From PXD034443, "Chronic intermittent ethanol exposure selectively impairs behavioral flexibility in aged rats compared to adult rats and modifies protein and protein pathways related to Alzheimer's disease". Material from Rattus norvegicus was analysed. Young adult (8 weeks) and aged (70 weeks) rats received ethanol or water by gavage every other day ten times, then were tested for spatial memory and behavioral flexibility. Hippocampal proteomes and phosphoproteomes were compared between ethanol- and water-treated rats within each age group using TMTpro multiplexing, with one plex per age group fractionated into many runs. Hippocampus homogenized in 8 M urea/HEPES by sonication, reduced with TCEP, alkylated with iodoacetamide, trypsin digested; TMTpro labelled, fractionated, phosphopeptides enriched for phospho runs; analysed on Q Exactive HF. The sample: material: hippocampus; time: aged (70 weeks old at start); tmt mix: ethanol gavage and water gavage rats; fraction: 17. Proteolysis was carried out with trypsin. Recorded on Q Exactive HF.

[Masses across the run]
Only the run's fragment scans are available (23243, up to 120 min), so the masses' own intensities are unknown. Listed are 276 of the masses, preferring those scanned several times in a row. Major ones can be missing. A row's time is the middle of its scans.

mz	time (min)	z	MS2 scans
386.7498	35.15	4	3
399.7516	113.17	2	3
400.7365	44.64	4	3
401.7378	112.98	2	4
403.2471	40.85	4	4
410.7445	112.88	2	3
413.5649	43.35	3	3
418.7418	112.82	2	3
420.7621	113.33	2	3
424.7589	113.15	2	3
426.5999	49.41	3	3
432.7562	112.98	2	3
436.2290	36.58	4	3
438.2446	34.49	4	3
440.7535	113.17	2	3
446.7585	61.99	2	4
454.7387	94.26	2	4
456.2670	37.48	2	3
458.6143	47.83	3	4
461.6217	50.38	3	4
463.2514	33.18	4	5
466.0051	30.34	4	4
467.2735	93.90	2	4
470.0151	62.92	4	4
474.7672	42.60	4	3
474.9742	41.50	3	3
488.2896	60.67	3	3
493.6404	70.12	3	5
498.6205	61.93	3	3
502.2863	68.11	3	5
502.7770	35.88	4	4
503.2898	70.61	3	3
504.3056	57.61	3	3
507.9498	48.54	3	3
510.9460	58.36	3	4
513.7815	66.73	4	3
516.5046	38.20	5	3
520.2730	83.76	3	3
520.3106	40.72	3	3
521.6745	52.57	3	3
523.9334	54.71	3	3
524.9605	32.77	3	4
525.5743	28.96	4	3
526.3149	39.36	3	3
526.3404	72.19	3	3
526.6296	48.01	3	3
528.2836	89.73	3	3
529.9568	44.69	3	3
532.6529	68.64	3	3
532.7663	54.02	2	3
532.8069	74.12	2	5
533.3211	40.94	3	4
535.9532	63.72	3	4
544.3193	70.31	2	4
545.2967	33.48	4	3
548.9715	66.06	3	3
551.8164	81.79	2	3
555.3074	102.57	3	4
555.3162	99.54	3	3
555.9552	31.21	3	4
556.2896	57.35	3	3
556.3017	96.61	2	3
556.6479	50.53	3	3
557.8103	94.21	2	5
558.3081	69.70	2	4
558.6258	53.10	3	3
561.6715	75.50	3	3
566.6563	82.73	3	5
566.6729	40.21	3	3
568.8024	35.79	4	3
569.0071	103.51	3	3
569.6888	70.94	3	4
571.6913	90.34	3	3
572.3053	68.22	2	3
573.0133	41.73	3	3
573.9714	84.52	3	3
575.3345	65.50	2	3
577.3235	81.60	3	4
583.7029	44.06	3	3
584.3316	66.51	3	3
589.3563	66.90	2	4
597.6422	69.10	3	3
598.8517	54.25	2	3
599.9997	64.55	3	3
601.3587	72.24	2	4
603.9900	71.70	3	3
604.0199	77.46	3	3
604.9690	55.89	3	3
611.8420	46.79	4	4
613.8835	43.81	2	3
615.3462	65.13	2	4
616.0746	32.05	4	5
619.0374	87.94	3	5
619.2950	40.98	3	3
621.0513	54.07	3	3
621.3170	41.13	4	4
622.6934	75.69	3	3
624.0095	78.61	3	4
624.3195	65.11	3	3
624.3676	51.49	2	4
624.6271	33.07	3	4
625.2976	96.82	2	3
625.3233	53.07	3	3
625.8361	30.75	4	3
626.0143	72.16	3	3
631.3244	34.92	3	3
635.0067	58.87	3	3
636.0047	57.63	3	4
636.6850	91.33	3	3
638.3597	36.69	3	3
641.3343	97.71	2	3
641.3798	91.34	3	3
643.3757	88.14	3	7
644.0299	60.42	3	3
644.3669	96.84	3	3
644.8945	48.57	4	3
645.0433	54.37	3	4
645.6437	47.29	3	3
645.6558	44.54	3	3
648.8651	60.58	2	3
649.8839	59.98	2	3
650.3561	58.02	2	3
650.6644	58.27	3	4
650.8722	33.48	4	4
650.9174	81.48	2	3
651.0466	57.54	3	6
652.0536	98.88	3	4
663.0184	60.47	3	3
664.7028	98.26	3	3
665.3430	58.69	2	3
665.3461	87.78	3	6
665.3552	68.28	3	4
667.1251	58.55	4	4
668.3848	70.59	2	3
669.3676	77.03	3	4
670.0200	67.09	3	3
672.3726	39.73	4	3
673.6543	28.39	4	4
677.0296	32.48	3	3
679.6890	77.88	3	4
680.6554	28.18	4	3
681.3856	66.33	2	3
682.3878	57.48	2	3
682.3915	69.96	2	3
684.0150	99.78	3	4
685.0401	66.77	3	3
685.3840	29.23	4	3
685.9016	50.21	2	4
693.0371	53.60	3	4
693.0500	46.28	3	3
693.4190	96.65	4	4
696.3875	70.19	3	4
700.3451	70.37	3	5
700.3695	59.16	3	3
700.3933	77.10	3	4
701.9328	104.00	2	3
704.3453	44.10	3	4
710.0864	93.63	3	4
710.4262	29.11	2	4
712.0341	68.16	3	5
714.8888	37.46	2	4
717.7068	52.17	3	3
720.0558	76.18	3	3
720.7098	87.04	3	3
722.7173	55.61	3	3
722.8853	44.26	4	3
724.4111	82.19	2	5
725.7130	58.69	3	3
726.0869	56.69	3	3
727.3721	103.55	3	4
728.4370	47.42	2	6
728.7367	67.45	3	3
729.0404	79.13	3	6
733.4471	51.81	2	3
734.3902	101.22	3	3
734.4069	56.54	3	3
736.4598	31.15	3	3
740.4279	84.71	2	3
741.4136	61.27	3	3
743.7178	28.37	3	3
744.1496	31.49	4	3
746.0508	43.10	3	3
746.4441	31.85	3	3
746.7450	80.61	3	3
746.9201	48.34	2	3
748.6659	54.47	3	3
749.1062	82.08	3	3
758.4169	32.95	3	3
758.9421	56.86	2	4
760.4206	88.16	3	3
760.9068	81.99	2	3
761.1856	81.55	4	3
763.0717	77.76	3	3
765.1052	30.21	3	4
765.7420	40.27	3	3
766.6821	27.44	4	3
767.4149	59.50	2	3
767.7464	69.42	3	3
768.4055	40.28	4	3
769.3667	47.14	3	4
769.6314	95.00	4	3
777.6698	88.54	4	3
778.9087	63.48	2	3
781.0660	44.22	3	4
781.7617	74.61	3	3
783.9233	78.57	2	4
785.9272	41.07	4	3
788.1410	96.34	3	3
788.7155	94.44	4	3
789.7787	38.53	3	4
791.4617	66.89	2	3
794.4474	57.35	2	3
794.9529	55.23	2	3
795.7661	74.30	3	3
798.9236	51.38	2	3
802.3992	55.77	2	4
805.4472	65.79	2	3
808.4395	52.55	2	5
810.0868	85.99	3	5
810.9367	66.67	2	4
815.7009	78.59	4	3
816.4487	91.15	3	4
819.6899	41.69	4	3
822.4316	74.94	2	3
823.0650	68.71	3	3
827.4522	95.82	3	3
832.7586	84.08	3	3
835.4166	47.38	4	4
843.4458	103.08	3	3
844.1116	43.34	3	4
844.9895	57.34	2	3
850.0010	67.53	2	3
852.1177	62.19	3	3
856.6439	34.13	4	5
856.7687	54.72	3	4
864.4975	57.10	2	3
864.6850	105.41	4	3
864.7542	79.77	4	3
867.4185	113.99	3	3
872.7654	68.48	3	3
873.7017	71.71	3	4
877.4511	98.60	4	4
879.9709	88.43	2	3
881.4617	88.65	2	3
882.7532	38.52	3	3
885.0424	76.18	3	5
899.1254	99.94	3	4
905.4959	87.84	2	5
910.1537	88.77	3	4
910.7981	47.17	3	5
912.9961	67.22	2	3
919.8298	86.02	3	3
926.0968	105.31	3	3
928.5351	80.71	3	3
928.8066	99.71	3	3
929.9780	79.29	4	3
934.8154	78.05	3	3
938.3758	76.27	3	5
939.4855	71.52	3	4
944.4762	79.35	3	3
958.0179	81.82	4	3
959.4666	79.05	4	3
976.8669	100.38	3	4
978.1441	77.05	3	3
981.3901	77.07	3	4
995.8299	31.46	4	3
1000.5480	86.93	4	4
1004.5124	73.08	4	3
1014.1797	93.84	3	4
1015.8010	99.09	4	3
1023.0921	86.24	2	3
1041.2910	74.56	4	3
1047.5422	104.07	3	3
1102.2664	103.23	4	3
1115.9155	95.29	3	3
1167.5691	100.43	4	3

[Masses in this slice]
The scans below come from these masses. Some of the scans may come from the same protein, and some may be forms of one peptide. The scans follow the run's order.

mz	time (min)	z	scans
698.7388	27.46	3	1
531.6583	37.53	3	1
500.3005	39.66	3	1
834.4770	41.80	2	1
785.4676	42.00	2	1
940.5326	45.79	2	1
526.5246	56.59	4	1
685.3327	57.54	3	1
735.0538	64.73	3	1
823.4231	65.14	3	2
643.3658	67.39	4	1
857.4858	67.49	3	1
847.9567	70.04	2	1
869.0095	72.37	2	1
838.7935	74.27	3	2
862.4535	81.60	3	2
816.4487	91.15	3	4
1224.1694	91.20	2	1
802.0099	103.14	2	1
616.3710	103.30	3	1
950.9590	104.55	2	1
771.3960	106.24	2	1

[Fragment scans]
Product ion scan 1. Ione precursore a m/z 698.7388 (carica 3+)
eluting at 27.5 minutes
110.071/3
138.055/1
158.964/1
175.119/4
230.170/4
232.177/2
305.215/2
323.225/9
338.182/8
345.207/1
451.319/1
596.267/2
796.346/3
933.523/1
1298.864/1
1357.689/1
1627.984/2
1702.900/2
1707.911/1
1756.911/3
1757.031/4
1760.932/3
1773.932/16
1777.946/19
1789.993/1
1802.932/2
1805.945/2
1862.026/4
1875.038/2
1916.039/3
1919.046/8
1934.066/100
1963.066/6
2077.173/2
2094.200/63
Suggested sequence: [TMTpro]-K[TMTpro]K[TMTpro]EAEEEYR
Estimated confidence: 90%
Next best: none close
Source protein: a variant or close relative of RNA-binding protein Luc7-like (Luc7l2, B2RYP6)
Annotation: y1 at 175.119, y2 at 338.182, y4 at 596.267, y6 at 796.346, y8 at 1357.689, b3 at 1298.864, b6 at 1627.984, b7 at 1757.031, precursor at 2094.200, cleaved tag at 305.215

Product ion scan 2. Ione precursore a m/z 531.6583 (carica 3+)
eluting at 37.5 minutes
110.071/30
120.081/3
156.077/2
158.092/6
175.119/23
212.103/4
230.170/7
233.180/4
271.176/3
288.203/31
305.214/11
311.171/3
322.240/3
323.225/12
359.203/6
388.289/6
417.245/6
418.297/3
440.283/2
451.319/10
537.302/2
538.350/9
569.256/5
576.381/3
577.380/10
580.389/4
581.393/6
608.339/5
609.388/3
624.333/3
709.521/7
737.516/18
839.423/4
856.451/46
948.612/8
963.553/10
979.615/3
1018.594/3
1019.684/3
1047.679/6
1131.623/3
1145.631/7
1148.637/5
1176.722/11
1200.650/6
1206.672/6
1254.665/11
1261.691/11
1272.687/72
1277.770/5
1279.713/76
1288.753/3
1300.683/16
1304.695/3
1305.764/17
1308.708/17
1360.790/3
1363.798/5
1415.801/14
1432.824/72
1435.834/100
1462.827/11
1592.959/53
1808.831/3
Suggested sequence: [TMTpro]-K[TMTpro]PNVEEIR
Estimated confidence: 99%
Next best: none close
Source protein: Rho GTPase-activating protein 39 (Arhgap39, A6HSD4)
Annotation: y1 at 175.119, y2 at 288.203, y3 at 417.245, y7 at 856.451, b1 at 737.516, b3 at 948.612, b4 at 1047.679, b5 at 1176.722, b6 at 1305.764, y1-NH3 at 158.092, y2-NH3 at 271.176, y7-NH3 at 839.423, a1 at 709.521, a4 at 1019.684, a6 at 1277.770, precursor at 1592.959, PNV internal at 311.171, PNVEE internal at 569.256, cleaved tag at 305.214

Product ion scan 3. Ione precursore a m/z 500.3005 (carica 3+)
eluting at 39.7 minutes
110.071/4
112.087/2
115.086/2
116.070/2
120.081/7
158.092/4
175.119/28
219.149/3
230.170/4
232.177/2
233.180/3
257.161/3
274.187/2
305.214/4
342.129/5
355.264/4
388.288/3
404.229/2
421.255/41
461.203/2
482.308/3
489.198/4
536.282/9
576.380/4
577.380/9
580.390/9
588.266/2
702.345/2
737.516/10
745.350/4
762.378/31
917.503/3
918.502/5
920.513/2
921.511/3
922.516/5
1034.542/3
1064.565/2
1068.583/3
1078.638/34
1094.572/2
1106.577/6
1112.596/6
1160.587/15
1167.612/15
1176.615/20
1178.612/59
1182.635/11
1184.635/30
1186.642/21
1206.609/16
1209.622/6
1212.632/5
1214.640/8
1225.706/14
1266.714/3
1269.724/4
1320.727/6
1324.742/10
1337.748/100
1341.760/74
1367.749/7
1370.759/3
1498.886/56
Suggested sequence: [TMTpro]-K[TMTpro]PEDFVR
Estimated confidence: 99%
Next best: none close
Source protein: Neurobeachin (Nbea, A0A8I6AB61)
Annotation: y1 at 175.119, y2 at 274.187, y3 at 421.255, y4 at 536.282, y6 at 762.378, b1 at 737.516, b3++ at 482.308, b4 at 1078.638, b5 at 1225.706, y1-NH3 at 158.092, y2-NH3 at 257.161, y3-NH3 at 404.229, y6-NH3 at 745.350, precursor at 1498.886, PED internal at 342.129, PEDF internal at 489.198, PEDFV internal at 588.266, imm(R-NH3) at 112.087, imm(F) at 120.081, cleaved tag at 305.214

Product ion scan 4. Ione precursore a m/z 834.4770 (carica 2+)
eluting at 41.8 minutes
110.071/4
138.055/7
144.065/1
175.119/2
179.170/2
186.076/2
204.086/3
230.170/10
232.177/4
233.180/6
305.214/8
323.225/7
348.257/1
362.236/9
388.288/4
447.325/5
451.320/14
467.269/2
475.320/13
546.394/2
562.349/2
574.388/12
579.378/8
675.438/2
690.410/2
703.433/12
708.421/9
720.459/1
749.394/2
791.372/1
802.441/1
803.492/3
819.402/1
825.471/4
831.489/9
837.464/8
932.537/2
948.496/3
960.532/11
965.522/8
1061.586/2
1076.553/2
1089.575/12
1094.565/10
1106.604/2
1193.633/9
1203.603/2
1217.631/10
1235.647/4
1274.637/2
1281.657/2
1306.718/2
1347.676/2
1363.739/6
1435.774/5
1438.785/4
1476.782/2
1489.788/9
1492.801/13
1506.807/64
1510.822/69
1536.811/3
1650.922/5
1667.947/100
Suggested sequence: [TMTpro]-GIVEQEEQK[TMTpro]
Estimated confidence: 99%
Next best: none close
Source protein: Similar to human chromosome 9 open reading frame 78 (C3h9orf78, D3ZKZ0)
Annotation: y1 at 451.320, y2 at 579.378, y3 at 708.421, y4 at 837.464, y5 at 965.522, y6 at 1094.565, y7 at 1193.633, y8 at 1306.718, b1 at 362.236, b2 at 475.320, b3 at 574.388, b4 at 703.433, b5 at 831.489, b6 at 960.532, b7 at 1089.575, b8 at 1217.631, y2-NH3 at 562.349, y3-H2O at 690.410, y5-NH3 at 948.496, y6-H2O at 1076.553, a2 at 447.325, a3 at 546.394, a4 at 675.438, a5 at 803.492, a6 at 932.537, a7 at 1061.586, precursor-H2O++ at 825.471, precursor at 1667.947, cleaved tag at 305.214

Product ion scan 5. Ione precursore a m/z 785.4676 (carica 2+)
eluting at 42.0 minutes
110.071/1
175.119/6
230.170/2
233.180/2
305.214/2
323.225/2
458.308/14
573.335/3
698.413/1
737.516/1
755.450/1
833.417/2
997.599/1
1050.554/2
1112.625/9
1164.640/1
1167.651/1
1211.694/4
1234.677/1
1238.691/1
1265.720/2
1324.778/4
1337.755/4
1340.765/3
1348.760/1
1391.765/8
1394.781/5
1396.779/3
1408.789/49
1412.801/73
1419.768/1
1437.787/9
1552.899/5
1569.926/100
Suggested sequence: [TMTpro]-K[TMTpro]MEDVIAR
Estimated confidence: 90%
Next best: none close
Source protein: Regulator of G-protein signaling 7 (Rgs7, P49803)
Annotation: y1 at 175.119, y4 at 458.308, y5 at 573.335, y7 at 833.417, b1 at 737.516, b3 at 997.599, b4 at 1112.625, b5 at 1211.694, b6 at 1324.778, b7++ at 698.413, precursor at 1569.926, cleaved tag at 305.214

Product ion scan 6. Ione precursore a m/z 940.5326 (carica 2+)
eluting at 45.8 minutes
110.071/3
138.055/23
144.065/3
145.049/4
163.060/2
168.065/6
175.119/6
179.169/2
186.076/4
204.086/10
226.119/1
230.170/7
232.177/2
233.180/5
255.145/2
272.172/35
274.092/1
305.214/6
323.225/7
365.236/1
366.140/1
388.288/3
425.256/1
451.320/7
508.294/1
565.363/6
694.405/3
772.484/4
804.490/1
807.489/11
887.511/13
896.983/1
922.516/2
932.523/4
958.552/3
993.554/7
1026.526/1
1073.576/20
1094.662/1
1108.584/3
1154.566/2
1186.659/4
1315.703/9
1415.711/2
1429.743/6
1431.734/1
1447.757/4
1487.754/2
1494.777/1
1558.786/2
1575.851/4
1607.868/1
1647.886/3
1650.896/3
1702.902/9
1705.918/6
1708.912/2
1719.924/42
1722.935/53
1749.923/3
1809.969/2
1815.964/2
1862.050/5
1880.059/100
Suggested sequence: not identified

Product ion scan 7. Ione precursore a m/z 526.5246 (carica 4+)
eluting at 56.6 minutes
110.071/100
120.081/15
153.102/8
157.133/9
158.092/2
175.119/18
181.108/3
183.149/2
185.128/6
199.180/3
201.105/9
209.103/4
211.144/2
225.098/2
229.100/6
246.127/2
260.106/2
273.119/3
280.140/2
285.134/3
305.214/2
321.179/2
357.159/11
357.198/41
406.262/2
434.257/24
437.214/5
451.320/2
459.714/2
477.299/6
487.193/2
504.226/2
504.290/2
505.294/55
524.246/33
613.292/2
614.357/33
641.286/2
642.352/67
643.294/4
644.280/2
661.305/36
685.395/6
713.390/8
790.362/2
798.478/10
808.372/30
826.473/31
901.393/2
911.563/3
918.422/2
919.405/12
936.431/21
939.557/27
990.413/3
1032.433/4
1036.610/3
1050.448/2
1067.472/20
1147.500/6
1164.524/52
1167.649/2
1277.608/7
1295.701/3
Suggested sequence: [TMTpro]-EAHAILPMQFHSFDR
Estimated confidence: 99%
Next best: none close
Source protein: Neurobeachin (Nbea, A0A8I6AB61)
Annotation: y1 at 175.119, y3 at 437.214, y4 at 524.246, y5 at 661.305, y6 at 808.372, y7 at 936.431, y8 at 1067.472, y9 at 1164.524, y10 at 1277.608, b1 at 434.257, b2 at 505.294, b3 at 642.352, b4 at 713.390, b4++ at 357.198, b5 at 826.473, b6 at 939.557, b7 at 1036.610, b8 at 1167.649, b9 at 1295.701, y1-NH3 at 158.092, y2-NH3 at 273.119, y5-H2O at 643.294, y5-NH3 at 644.280, y6-H2O at 790.362, y7-H2O at 918.422, y7-NH3 at 919.405, y7-H2O++ at 459.714, y8-NH3 at 1050.448, y9-NH3 at 1147.500, a1 at 406.262, a2 at 477.299, a3 at 614.357, a4 at 685.395, a5 at 798.478, a6 at 911.563, AI-CO internal at 157.133, AH-CO internal at 181.108, LP-CO internal at 183.149, AI internal at 185.128, PM-CO internal at 201.105, AH internal at 209.103, LP internal at 211.144, HS internal at 225.098, PM internal at 229.100, MQ internal at 260.106, AHA internal at 280.140, FH internal at 285.134, PMQ internal at 357.159, HSFD internal at 487.193, PMQF internal at 504.226, PMQFH internal at 641.286, imm(H) at 110.071, imm(F) at 120.081, cleaved tag at 305.214

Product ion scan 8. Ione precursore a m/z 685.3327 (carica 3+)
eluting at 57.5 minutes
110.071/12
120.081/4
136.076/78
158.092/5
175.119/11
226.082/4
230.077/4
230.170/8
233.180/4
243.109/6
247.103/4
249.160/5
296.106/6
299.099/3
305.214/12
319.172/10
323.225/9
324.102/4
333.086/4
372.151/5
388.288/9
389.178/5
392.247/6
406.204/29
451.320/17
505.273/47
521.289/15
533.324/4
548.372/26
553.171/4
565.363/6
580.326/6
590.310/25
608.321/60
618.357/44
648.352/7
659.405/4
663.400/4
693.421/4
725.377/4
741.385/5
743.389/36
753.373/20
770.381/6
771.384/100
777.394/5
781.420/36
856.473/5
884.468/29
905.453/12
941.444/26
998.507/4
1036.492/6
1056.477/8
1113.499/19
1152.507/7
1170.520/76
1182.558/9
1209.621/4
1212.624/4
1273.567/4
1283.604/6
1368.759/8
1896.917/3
Suggested sequence: [TMTpro]-SESYIGGDC[Carbamidomethyl]YIVSGSR
Estimated confidence: 99%
Next best: none close
Source protein: Neurobeachin (Nbea, A0A8I6AB61)
Annotation: y1 at 175.119, y3 at 319.172, y4 at 406.204, y5 at 505.273, y6 at 618.357, y7 at 781.420, y8 at 941.444, y9 at 1056.477, y10 at 1113.499, y11 at 1170.520, y12 at 1283.604, b1 at 392.247, b2 at 521.289, b3 at 608.321, b4 at 771.384, b5 at 884.468, b7 at 998.507, b9 at 1273.567, y1-NH3 at 158.092, y4-NH3 at 389.178, y11-H2O at 1152.507, b3-H2O at 590.310, b4-H2O at 753.373, a3 at 580.326, a4 at 743.389, a5 at 856.473, GGD internal at 230.077, C[Carbamidomethyl]Y-CO internal at 296.106, C[Carbamidomethyl]Y internal at 324.102, GDC[Carbamidomethyl] internal at 333.086, imm(Y) at 136.076, cleaved tag at 305.214
Probable second peptide in the scan: [TMTpro]-EVDEQMLNVQNK[TMTpro] [z=3] - y1 at 451.320, b2 at 533.324, y2 at 565.363, b3 at 648.352, y3 at 693.421, b4 at 777.394, b5 at 905.453, b6 at 1036.492

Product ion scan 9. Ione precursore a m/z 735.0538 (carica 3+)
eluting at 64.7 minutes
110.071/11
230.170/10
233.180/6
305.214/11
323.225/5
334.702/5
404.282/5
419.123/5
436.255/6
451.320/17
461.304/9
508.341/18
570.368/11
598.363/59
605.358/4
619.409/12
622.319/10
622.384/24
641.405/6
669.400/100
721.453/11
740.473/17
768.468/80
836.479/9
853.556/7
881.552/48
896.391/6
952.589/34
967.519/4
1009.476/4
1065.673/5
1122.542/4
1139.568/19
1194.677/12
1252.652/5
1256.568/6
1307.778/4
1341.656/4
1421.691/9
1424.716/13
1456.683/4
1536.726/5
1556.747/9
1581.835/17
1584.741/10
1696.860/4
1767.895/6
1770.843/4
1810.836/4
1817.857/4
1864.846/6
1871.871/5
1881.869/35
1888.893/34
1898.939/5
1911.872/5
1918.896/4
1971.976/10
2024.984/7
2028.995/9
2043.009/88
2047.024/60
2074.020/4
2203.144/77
Suggested sequence: not identified

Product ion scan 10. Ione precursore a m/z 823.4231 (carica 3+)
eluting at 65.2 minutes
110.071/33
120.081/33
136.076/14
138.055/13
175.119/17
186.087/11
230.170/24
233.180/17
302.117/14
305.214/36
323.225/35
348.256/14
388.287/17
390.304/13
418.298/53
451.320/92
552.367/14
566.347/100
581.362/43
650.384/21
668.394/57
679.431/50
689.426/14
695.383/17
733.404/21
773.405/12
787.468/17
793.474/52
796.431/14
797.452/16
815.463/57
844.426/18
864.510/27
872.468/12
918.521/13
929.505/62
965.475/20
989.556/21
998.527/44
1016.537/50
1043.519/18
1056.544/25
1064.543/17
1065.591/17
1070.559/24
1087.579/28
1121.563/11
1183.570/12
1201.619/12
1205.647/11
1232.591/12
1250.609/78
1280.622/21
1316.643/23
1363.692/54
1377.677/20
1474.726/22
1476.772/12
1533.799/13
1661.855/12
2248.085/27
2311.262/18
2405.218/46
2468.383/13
Suggested sequence: [TMTpro]-IYSFNSANDSGGSANLDK[TMTpro]
Estimated confidence: 99%
Next best: none close
Source protein: ATP-dependent RNA helicase DHX29 (Dhx29, D3ZHW0)
Annotation: y1 at 451.320, y2 at 566.347, y3 at 679.431, y4 at 793.474, y5 at 864.510, y8 at 1065.591, b1 at 418.298, b2 at 581.362, b3 at 668.394, b4 at 815.463, b5 at 929.505, b6 at 1016.537, b7 at 1087.579, b8 at 1201.619, b9 at 1316.643, y10-NH3 at 1250.609, b3-H2O at 650.384, b4-H2O at 797.452, b6-H2O at 998.527, a1 at 390.304, a4 at 787.468, AN internal at 186.087, imm(F) at 120.081, imm(Y) at 136.076, cleaved tag at 305.214

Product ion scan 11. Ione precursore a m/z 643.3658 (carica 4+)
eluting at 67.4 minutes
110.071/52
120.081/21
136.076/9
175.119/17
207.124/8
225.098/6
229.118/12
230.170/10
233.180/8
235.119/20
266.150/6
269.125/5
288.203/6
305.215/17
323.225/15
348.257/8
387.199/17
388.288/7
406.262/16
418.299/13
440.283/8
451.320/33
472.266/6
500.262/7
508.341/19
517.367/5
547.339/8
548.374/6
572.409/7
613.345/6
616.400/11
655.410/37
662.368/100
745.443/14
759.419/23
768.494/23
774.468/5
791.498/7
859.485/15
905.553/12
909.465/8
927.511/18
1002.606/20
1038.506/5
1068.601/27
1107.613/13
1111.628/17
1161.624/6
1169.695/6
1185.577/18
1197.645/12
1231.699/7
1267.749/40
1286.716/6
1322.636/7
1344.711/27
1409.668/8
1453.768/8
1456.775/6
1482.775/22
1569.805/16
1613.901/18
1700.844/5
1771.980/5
Suggested sequence: [TMTpro]-TPLENVPGNLSPIK[TMTpro]DPDR
Estimated confidence: 90%
Next best: none close
Source protein: Neurobeachin (Nbea, A0A8I6AB61)
Annotation: y1 at 175.119, y3 at 387.199, y8 at 1231.699, b1 at 406.262, b3 at 616.400, b4 at 745.443, b5 at 859.485, cleaved tag at 305.215

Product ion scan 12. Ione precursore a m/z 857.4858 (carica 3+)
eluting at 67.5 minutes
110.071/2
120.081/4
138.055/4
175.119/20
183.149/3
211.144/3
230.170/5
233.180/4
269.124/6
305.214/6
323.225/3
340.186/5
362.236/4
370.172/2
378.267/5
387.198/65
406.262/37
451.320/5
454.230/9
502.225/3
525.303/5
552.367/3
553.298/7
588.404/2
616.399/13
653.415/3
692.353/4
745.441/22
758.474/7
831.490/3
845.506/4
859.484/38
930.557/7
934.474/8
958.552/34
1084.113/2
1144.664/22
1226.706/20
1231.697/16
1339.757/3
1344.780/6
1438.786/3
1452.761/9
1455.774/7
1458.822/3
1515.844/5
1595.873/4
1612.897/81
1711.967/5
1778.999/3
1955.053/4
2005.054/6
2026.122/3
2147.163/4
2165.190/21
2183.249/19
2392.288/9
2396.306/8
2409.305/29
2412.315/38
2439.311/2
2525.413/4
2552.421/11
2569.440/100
Same neutral mass as scan 11, in a different charge state and at about the same time. The peaks in common include that scan's b1, b3, b4, b5, y1, y3 and y8.
Suggested sequence: [TMTpro]-TPLENVPGNLSPIK[TMTpro]DPDR
Estimated confidence: 99%
Next best: none close
Source protein: Neurobeachin (Nbea, A0A8I6AB61)
Annotation: y1 at 175.119, y3 at 387.198, y4 at 502.225, y7 at 1144.664, y8 at 1231.697, y9 at 1344.780, y10 at 1458.822, y11 at 1515.844, y12 at 1612.897, y13 at 1711.967, y15 at 1955.053, y17 at 2165.190, b1 at 406.262, b3 at 616.399, b4 at 745.441, b5 at 859.484, b6 at 958.552, b10 at 1339.757, y3-NH3 at 370.172, y12-NH3 at 1595.873, y17-H2O at 2147.163, b15-NH3++ at 1084.113, a1 at 378.267, a3 at 588.404, a5 at 831.490, a6 at 930.557, PL-CO internal at 183.149, PL internal at 211.144, PGN internal at 269.124, PLE internal at 340.186, PLEN internal at 454.230, PLENV internal at 553.298, PIK[TMTpro]D internal at 758.474, cleaved tag at 305.214

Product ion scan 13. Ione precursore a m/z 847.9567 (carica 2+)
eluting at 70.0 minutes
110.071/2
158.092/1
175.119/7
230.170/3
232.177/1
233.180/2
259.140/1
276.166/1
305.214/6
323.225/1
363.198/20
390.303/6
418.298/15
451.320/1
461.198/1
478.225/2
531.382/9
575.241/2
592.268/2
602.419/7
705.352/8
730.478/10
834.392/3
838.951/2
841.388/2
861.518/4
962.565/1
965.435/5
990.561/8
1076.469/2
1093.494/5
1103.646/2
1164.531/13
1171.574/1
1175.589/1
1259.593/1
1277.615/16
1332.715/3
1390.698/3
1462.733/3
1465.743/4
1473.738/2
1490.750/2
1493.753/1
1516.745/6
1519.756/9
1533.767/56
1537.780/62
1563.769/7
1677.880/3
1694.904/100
Suggested sequence: [TMTpro]-LLAQMEINDSTR
Estimated confidence: 99%
Next best: none close
Source protein: Neurobeachin (Nbea, A0A8I6AB61)
Annotation: y1 at 175.119, y2 at 276.166, y3 at 363.198, y4 at 478.225, y5 at 592.268, y6 at 705.352, y7 at 834.392, y8 at 965.435, y9 at 1093.494, y10 at 1164.531, y11 at 1277.615, b1 at 418.298, b2 at 531.382, b3 at 602.419, b4 at 730.478, b5 at 861.518, b6 at 990.561, b7 at 1103.646, b9 at 1332.715, y1-NH3 at 158.092, y2-NH3 at 259.140, y4-NH3 at 461.198, y5-NH3 at 575.241, y9-NH3 at 1076.469, y11-H2O at 1259.593, a1 at 390.303, a6 at 962.565, precursor-H2O++ at 838.951, precursor at 1694.904, cleaved tag at 305.214

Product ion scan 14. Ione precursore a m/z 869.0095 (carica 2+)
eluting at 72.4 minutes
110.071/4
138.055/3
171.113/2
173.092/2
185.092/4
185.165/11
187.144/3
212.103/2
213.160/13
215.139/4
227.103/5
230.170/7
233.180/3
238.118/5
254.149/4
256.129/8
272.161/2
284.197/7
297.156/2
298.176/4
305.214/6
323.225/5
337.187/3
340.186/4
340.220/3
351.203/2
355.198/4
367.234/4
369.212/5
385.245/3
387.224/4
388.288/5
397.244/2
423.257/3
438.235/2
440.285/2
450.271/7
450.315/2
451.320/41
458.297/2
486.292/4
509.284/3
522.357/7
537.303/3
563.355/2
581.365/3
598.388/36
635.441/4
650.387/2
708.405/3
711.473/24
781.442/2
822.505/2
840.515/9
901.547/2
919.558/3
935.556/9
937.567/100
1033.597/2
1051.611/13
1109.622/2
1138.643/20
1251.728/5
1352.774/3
Suggested sequence: IVATTLSNPELFK[TMTpro]
Estimated confidence: 99%
Next best: none close
Source protein: Aspartate aminotransferase, cytoplasmic (Got1, P13221)
Annotation: y1 at 451.320, y2 at 598.388, y3 at 711.473, y4 at 840.515, y5 at 937.567, y6 at 1051.611, y7 at 1138.643, y8 at 1251.728, y9 at 1352.774, b2 at 213.160, b3 at 284.197, b4 at 385.245, b5 at 486.292, y4-H2O at 822.505, y5-H2O at 919.558, y6-H2O at 1033.597, b4-H2O at 367.234, b6-H2O at 581.365, a2 at 185.165, a5 at 458.297, VA internal at 171.113, AT internal at 173.092, TL-CO internal at 187.144, NP internal at 212.103, TL internal at 215.139, PE internal at 227.103, VAT-H2O internal at 254.149, VAT internal at 272.161, PEL internal at 340.186, ATTL internal at 387.224, cleaved tag at 305.214

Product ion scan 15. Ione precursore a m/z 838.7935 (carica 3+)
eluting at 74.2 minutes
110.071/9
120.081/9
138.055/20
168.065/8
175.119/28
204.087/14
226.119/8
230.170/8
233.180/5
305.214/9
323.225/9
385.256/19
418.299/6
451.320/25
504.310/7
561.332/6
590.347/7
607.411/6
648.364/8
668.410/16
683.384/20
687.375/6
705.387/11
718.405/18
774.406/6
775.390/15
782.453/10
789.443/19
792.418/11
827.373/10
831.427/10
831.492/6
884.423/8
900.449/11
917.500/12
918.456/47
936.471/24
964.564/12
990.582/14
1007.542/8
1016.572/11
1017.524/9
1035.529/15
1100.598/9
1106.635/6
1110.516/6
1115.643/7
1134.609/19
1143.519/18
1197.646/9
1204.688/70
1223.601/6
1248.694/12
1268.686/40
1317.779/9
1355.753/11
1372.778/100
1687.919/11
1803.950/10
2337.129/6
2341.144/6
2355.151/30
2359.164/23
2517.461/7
Suggested sequence: [TMTpro]-GAAGSGSGSVVLPAGM[Oxidation]INPSVPIR
Estimated confidence: 99%
Next best: none close
Source protein: Neurobeachin (Nbea, A0A8I6AB61)
Annotation: y1 at 175.119, y3 at 385.256, y6 at 668.410, y7 at 782.453, b3 at 504.310, b4 at 561.332, b5 at 648.364, b6 at 705.387, b7 at 792.418, b9 at 936.471, b11 at 1134.609, y11-CH4SO at 1106.635, b6-H2O at 687.375, b7-H2O at 774.406, b8-H2O at 831.427, b9-H2O at 918.456, b10-H2O at 1017.524, PAG internal at 226.119, cleaved tag at 305.214

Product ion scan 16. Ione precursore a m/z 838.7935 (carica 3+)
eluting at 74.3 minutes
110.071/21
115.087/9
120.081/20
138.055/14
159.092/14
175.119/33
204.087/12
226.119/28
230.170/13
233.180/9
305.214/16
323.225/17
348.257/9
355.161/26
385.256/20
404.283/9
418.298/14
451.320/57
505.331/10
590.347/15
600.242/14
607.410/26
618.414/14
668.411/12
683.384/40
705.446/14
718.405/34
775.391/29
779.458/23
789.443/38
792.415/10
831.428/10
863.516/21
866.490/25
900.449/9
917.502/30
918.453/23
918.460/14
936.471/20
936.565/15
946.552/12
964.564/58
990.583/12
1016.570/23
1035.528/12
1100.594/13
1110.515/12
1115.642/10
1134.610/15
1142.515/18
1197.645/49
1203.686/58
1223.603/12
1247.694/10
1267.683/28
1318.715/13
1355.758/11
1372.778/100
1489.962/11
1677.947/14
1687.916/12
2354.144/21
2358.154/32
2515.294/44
The same precursor as scan 15 and at about the same time. The peaks in common include that scan's b7, b9, b11, y1, y3 and y6.
Suggested sequence: [TMTpro]-GAAGSGSGSVVLPAGM[Oxidation]INPSVPIR
Estimated confidence: 90%
Next best: none close
Source protein: Neurobeachin (Nbea, A0A8I6AB61)
Annotation: y1 at 175.119, y3 at 385.256, y6 at 668.411, y12 at 1267.683, b7 at 792.415, b9 at 936.471, b11 at 1134.610, b12 at 1247.694, y12-CH4SO at 1203.686, b8-H2O at 831.428, b9-H2O at 918.460, cleaved tag at 305.214

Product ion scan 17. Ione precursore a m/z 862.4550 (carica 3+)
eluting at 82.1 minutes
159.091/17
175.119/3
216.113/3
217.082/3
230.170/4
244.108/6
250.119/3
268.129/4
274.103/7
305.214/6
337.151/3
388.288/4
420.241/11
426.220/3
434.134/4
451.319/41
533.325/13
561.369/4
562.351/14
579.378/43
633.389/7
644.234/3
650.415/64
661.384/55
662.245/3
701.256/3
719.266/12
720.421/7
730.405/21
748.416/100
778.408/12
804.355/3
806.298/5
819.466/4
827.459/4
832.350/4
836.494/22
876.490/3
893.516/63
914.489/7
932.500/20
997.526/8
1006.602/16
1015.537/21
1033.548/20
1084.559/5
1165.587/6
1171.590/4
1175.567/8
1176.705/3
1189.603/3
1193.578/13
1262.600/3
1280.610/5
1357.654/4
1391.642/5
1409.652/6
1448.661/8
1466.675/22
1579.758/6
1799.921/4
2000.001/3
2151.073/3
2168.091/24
Suggested sequence: [TMTpro]-DLQSPSTC[Carbamidomethyl]SEGLLGWAQK[TMTpro]
Estimated confidence: 99%
Next best: none close
Source protein: Tankyrase 1 binding protein 1 (Tnks1bp1, D3ZF26)
Annotation: y1 at 451.319, y2 at 579.378, y3 at 650.415, y4 at 836.494, y5 at 893.516, y6 at 1006.602, y8 at 1176.705, b1 at 420.241, b2 at 533.325, b3 at 661.384, b4 at 748.416, b6 at 932.500, b7 at 1033.548, b8 at 1193.578, b9 at 1280.610, b10 at 1409.652, b11 at 1466.675, b12 at 1579.758, y2-H2O at 561.369, y2-NH3 at 562.351, y4-NH3 at 819.466, y5-NH3 at 876.490, b4-H2O at 730.405, b5-H2O at 827.459, b6-H2O at 914.489, b7-H2O at 1015.537, b8-H2O at 1175.567, b9-H2O at 1262.600, b10-H2O at 1391.642, b11-H2O at 1448.661, a3 at 633.389, a4 at 720.421, a8 at 1165.587, GW-CO internal at 216.113, SE internal at 217.082, GW internal at 244.108, SEG internal at 274.103, C[Carbamidomethyl]SEG internal at 434.134, PSTC[Carbamidomethyl]SE internal at 662.245, imm(W) at 159.091, cleaved tag at 305.214

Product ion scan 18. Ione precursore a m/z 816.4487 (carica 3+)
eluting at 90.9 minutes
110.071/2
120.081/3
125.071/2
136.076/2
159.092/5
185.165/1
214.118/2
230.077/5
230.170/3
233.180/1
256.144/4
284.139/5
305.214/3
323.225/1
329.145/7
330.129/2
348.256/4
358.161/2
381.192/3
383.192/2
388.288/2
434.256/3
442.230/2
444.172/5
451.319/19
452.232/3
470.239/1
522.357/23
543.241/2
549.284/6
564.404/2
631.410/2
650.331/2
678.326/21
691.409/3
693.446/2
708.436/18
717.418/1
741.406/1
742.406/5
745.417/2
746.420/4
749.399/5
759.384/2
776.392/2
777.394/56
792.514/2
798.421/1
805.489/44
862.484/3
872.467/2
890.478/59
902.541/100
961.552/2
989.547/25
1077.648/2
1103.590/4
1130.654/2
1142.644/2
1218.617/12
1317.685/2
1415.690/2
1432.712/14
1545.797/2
Suggested sequence: [TMTpro]-EDEVLVNDVDLPPWAK[TMTpro]
Estimated confidence: 99%
Next best: none close
Source protein: Neurobeachin (Nbea, A0A8I6AB61)
Annotation: y1 at 451.319, y2 at 522.357, y3 at 708.436, y4 at 805.489, y5 at 902.541, y7 at 1130.654, b1 at 434.256, b2 at 549.284, b3 at 678.326, b4 at 777.394, b5 at 890.478, b6 at 989.547, b7 at 1103.590, b8 at 1218.617, b9 at 1317.685, b10 at 1432.712, b11 at 1545.797, y3-NH3 at 691.409, b4-H2O at 759.384, b5-H2O at 872.467, b10-NH3 at 1415.690, a3 at 650.331, a4 at 749.399, a5 at 862.484, a6 at 961.552, VN internal at 214.118, ND internal at 230.077, PW-CO internal at 256.144, PW internal at 284.139, VND internal at 329.145, DVD internal at 330.129, PPW internal at 381.192, LVND internal at 442.230, NDVD internal at 444.172, PPWA internal at 452.232, imm(W) at 159.092, cleaved tag at 305.214

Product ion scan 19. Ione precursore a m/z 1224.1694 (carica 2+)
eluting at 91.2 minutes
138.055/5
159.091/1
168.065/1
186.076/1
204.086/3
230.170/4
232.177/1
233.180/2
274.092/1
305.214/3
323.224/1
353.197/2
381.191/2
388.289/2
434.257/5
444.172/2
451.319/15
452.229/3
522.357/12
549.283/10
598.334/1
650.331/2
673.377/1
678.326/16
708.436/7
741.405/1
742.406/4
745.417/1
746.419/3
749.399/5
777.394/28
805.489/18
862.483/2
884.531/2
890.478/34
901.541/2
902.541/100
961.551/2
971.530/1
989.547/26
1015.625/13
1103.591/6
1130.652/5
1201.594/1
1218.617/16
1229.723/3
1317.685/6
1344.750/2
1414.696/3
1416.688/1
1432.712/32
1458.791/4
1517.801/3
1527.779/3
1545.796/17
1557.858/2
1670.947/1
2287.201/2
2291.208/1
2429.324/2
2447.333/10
Same neutral mass as scan 18, at another charge and at about the same time. Shared peaks include that scan's b10, b11, y1, y2, y3, y4, y5 and y7.
Suggested sequence: [TMTpro]-EDEVLVNDVDLPPWAK[TMTpro]
Estimated confidence: 99%
Next best: none close
Source protein: Neurobeachin (Nbea, A0A8I6AB61)
Annotation: y1 at 451.319, y2 at 522.357, y3 at 708.436, y4 at 805.489, y5 at 902.541, y6 at 1015.625, y7 at 1130.652, y8 at 1229.723, y9 at 1344.750, y10 at 1458.791, y11 at 1557.858, y12 at 1670.947, b1 at 434.257, b2 at 549.283, b3 at 678.326, b4 at 777.394, b5 at 890.478, b6 at 989.547, b7 at 1103.591, b8 at 1218.617, b9 at 1317.685, b10 at 1432.712, b11 at 1545.796, b6-H2O at 971.530, b8-NH3 at 1201.594, b10-H2O at 1414.696, b11-H2O at 1527.779, a3 at 650.331, a4 at 749.399, a5 at 862.483, a6 at 961.551, a11 at 1517.801, precursor at 2447.333, PPW internal at 381.191, NDVD internal at 444.172, PPWA internal at 452.229, imm(W) at 159.091, cleaved tag at 305.214

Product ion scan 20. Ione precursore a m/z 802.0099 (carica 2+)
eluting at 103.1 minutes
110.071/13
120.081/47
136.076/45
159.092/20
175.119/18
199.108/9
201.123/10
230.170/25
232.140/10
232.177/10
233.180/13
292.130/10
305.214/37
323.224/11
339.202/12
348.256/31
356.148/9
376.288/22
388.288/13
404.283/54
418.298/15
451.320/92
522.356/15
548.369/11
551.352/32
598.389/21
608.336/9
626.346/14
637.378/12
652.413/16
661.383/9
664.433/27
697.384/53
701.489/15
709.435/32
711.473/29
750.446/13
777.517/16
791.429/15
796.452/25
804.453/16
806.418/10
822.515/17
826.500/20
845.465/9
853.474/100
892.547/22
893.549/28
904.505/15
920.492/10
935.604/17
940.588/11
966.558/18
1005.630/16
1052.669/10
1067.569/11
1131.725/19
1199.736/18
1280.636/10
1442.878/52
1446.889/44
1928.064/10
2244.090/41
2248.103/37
Suggested sequence: [TMTpro]-VFILDLFK[TMTpro]
Estimated confidence: 99%
Next best: none close
Source protein: Solute carrier family 22 member 4 (Slc22a4, Q9R141)
Annotation: y1 at 451.320, y2 at 598.389, y3 at 711.473, y4 at 826.500, y6 at 1052.669, y7 at 1199.736, b1 at 404.283, b2 at 551.352, b3 at 664.433, b4 at 777.517, b5 at 892.547, b6 at 1005.630, a1 at 376.288, imm(F) at 120.081, cleaved tag at 305.214

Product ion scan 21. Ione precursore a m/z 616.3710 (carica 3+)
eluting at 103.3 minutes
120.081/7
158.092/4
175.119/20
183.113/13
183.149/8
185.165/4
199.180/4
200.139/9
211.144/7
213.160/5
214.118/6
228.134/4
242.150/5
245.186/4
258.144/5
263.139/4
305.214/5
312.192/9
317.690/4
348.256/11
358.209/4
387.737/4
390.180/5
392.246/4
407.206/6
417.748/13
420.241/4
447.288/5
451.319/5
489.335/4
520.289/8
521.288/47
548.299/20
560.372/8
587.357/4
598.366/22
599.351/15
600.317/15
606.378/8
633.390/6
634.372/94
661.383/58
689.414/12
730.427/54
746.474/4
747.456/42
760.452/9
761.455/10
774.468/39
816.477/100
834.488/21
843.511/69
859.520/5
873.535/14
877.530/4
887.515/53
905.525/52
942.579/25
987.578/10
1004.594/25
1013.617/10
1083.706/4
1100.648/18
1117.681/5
Suggested sequence: [TMTpro]-SEILSAVLIPLTMR
Estimated confidence: 99%
Next best: none close
Source protein: Alpha-ketoglutarate-dependent dioxygenase FTO (Fto, Q2A121)
Annotation: y1 at 175.119, y3 at 407.206, y4 at 520.289, y6 at 730.427, y7 at 843.511, y8 at 942.579, y9 at 1013.617, y10 at 1100.648, b1 at 392.246, b2 at 521.288, b3 at 634.372, b4 at 747.456, b5 at 834.488, b6 at 905.525, b7 at 1004.594, b8 at 1117.681, y1-NH3 at 158.092, y3-NH3 at 390.180, y5-NH3 at 600.317, y11-H2O++ at 598.366, b5-H2O at 816.477, b6-H2O at 887.515, a3 at 606.378, a6 at 877.530, IP-CO internal at 183.149, VL-CO internal at 185.165, IP internal at 211.144, VL internal at 213.160, SAV internal at 258.144, PLT internal at 312.192, cleaved tag at 305.214

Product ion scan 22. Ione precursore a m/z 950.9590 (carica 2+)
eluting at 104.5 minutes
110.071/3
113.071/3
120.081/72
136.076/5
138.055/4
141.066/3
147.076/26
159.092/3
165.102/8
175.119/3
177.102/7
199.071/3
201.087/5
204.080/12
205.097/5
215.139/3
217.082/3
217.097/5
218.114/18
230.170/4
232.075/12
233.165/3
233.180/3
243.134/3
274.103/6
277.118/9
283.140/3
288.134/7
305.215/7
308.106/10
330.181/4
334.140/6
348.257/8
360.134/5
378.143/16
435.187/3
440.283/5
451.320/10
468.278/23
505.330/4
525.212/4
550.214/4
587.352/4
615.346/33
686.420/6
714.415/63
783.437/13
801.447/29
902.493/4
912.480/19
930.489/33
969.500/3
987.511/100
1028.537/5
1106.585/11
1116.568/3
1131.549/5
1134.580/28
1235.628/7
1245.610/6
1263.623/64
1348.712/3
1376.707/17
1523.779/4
Suggested sequence: [TMTpro]-YFVSEGFELFC[Carbamidomethyl]AQ
Estimated confidence: 99%
Next best: none close
Source protein: Aspartate aminotransferase, cytoplasmic (Got1, P13221)
Annotation: y1 at 147.076, y2 at 218.114, y3 at 378.143, y4 at 525.212, b1 at 468.278, b2 at 615.346, b3 at 714.415, b4 at 801.447, b5 at 930.489, b6 at 987.511, b7 at 1134.580, b8 at 1263.623, b9 at 1376.707, b10 at 1523.779, y2-NH3 at 201.087, y3-H2O at 360.134, b4-H2O at 783.437, b5-H2O at 912.480, b6-H2O at 969.500, b7-H2O at 1116.568, b8-H2O at 1245.610, a1 at 440.283, a2 at 587.352, a3 at 686.420, a5 at 902.493, a7 at 1106.585, a8 at 1235.628, a9 at 1348.712, GF-CO internal at 177.102, SE-H2O internal at 199.071, C[Carbamidomethyl]A-CO internal at 204.080, GF internal at 205.097, EL-CO internal at 215.139, SE internal at 217.082, C[Carbamidomethyl]A internal at 232.075, EL internal at 243.134, SEG internal at 274.103, FE internal at 277.118, FC[Carbamidomethyl] internal at 308.106, EGF internal at 334.140, imm(F) at 120.081, imm(Y) at 136.076, cleaved tag at 305.215

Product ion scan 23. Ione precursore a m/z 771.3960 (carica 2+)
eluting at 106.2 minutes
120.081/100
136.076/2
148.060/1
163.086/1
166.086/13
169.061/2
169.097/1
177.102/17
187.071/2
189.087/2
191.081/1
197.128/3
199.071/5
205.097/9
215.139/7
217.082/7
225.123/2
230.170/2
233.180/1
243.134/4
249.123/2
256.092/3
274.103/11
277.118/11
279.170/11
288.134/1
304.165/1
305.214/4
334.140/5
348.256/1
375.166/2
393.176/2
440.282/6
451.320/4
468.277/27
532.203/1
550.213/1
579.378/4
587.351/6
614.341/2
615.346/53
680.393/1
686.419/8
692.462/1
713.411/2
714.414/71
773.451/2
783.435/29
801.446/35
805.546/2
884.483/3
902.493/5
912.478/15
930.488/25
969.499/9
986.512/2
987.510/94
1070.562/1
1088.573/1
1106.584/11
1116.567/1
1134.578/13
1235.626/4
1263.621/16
Compared with scan 22, this peptide measures about 359.13 Da lighter. Recurring here: scan 22's b1, b2, b3, b4, b5, b6, b7 and b8. Shifted by that mass: that scan's y4 to 166.086 (y1 here).
Suggested sequence: [TMTpro]-YFVSEGFELF
Estimated confidence: 99%
Next best: none close
Source protein: Aspartate aminotransferase, cytoplasmic (Got1, P13221)
Annotation: y1 at 166.086, y2 at 279.170, b1 at 468.277, b2 at 615.346, b3 at 714.414, b4 at 801.446, b5 at 930.488, b6 at 987.510, b7 at 1134.578, b8 at 1263.621, b4-H2O at 783.435, b5-H2O at 912.478, b6-H2O at 969.499, b7-H2O at 1116.567, a1 at 440.282, a2 at 587.351, a3 at 686.419, a4 at 773.451, a5 at 902.493, a7 at 1106.584, a8 at 1235.626, EG-H2O internal at 169.061, GF-CO internal at 177.102, EG internal at 187.071, SE-CO internal at 189.087, SE-H2O internal at 199.071, GF internal at 205.097, EL-CO internal at 215.139, SE internal at 217.082, EL-H2O internal at 225.123, EL internal at 243.134, FE-CO internal at 249.123, SEG-H2O internal at 256.092, SEG internal at 274.103, FE internal at 277.118, EGF internal at 334.140, imm(F) at 120.081, imm(Y) at 136.076, cleaved tag at 305.214

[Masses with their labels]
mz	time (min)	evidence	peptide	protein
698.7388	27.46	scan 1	[TMTpro]-K[TMTpro]K[TMTpro]EAEEEYR	a variant or close relative of Luc7l2
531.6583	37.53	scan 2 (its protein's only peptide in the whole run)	[TMTpro]-K[TMTpro]PNVEEIR	Arhgap39 (rests on one peptide)
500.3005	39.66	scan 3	[TMTpro]-K[TMTpro]PEDFVR	Nbea
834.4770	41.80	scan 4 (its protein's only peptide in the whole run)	[TMTpro]-GIVEQEEQK[TMTpro]	C3h9orf78 (rests on one peptide)
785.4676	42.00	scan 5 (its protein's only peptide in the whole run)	[TMTpro]-K[TMTpro]MEDVIAR	Rgs7 (rests on one peptide)
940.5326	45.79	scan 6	unlabelled	-
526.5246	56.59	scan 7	[TMTpro]-EAHAILPMQFHSFDR	Nbea
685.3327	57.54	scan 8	[TMTpro]-SESYIGGDC[Carbamidomethyl]YIVSGSR	Nbea
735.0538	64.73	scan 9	unlabelled	-
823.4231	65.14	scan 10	[TMTpro]-IYSFNSANDSGGSANLDK[TMTpro]	Dhx29
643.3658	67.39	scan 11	[TMTpro]-TPLENVPGNLSPIK[TMTpro]DPDR	Nbea
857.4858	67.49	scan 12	[TMTpro]-TPLENVPGNLSPIK[TMTpro]DPDR	Nbea
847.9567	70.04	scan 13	[TMTpro]-LLAQMEINDSTR	Nbea
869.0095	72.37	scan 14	IVATTLSNPELFK[TMTpro]	Got1
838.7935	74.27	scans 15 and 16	[TMTpro]-GAAGSGSGSVVLPAGM[Oxidation]INPSVPIR	Nbea
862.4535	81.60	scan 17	[TMTpro]-DLQSPSTC[Carbamidomethyl]SEGLLGWAQK[TMTpro]	Tnks1bp1
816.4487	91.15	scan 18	[TMTpro]-EDEVLVNDVDLPPWAK[TMTpro]	Nbea
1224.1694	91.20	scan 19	[TMTpro]-EDEVLVNDVDLPPWAK[TMTpro]	Nbea
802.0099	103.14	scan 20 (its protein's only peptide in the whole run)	[TMTpro]-VFILDLFK[TMTpro]	Slc22a4 (rests on one peptide)
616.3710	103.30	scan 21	[TMTpro]-SEILSAVLIPLTMR	Fto
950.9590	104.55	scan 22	[TMTpro]-YFVSEGFELFC[Carbamidomethyl]AQ	Got1
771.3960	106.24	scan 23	[TMTpro]-YFVSEGFELF	Got1

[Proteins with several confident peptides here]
- Scans 3, 7, 8, 11, 12, 13, 15, 16, 18 and 19: 7 peptides of Neurobeachin (Nbea, A0A8I6AB61). These scans cover residues 37-60, 1511-1528, 1767-1781, 2449-2471, 2721-2736 and 2847-2858 of its 2938 residues.
- Scans 14, 22 and 23: 3 peptides of Aspartate aminotransferase, cytoplasmic (Got1, P13221). These scans cover residues 243-255 and 306-318 of its 413 residues.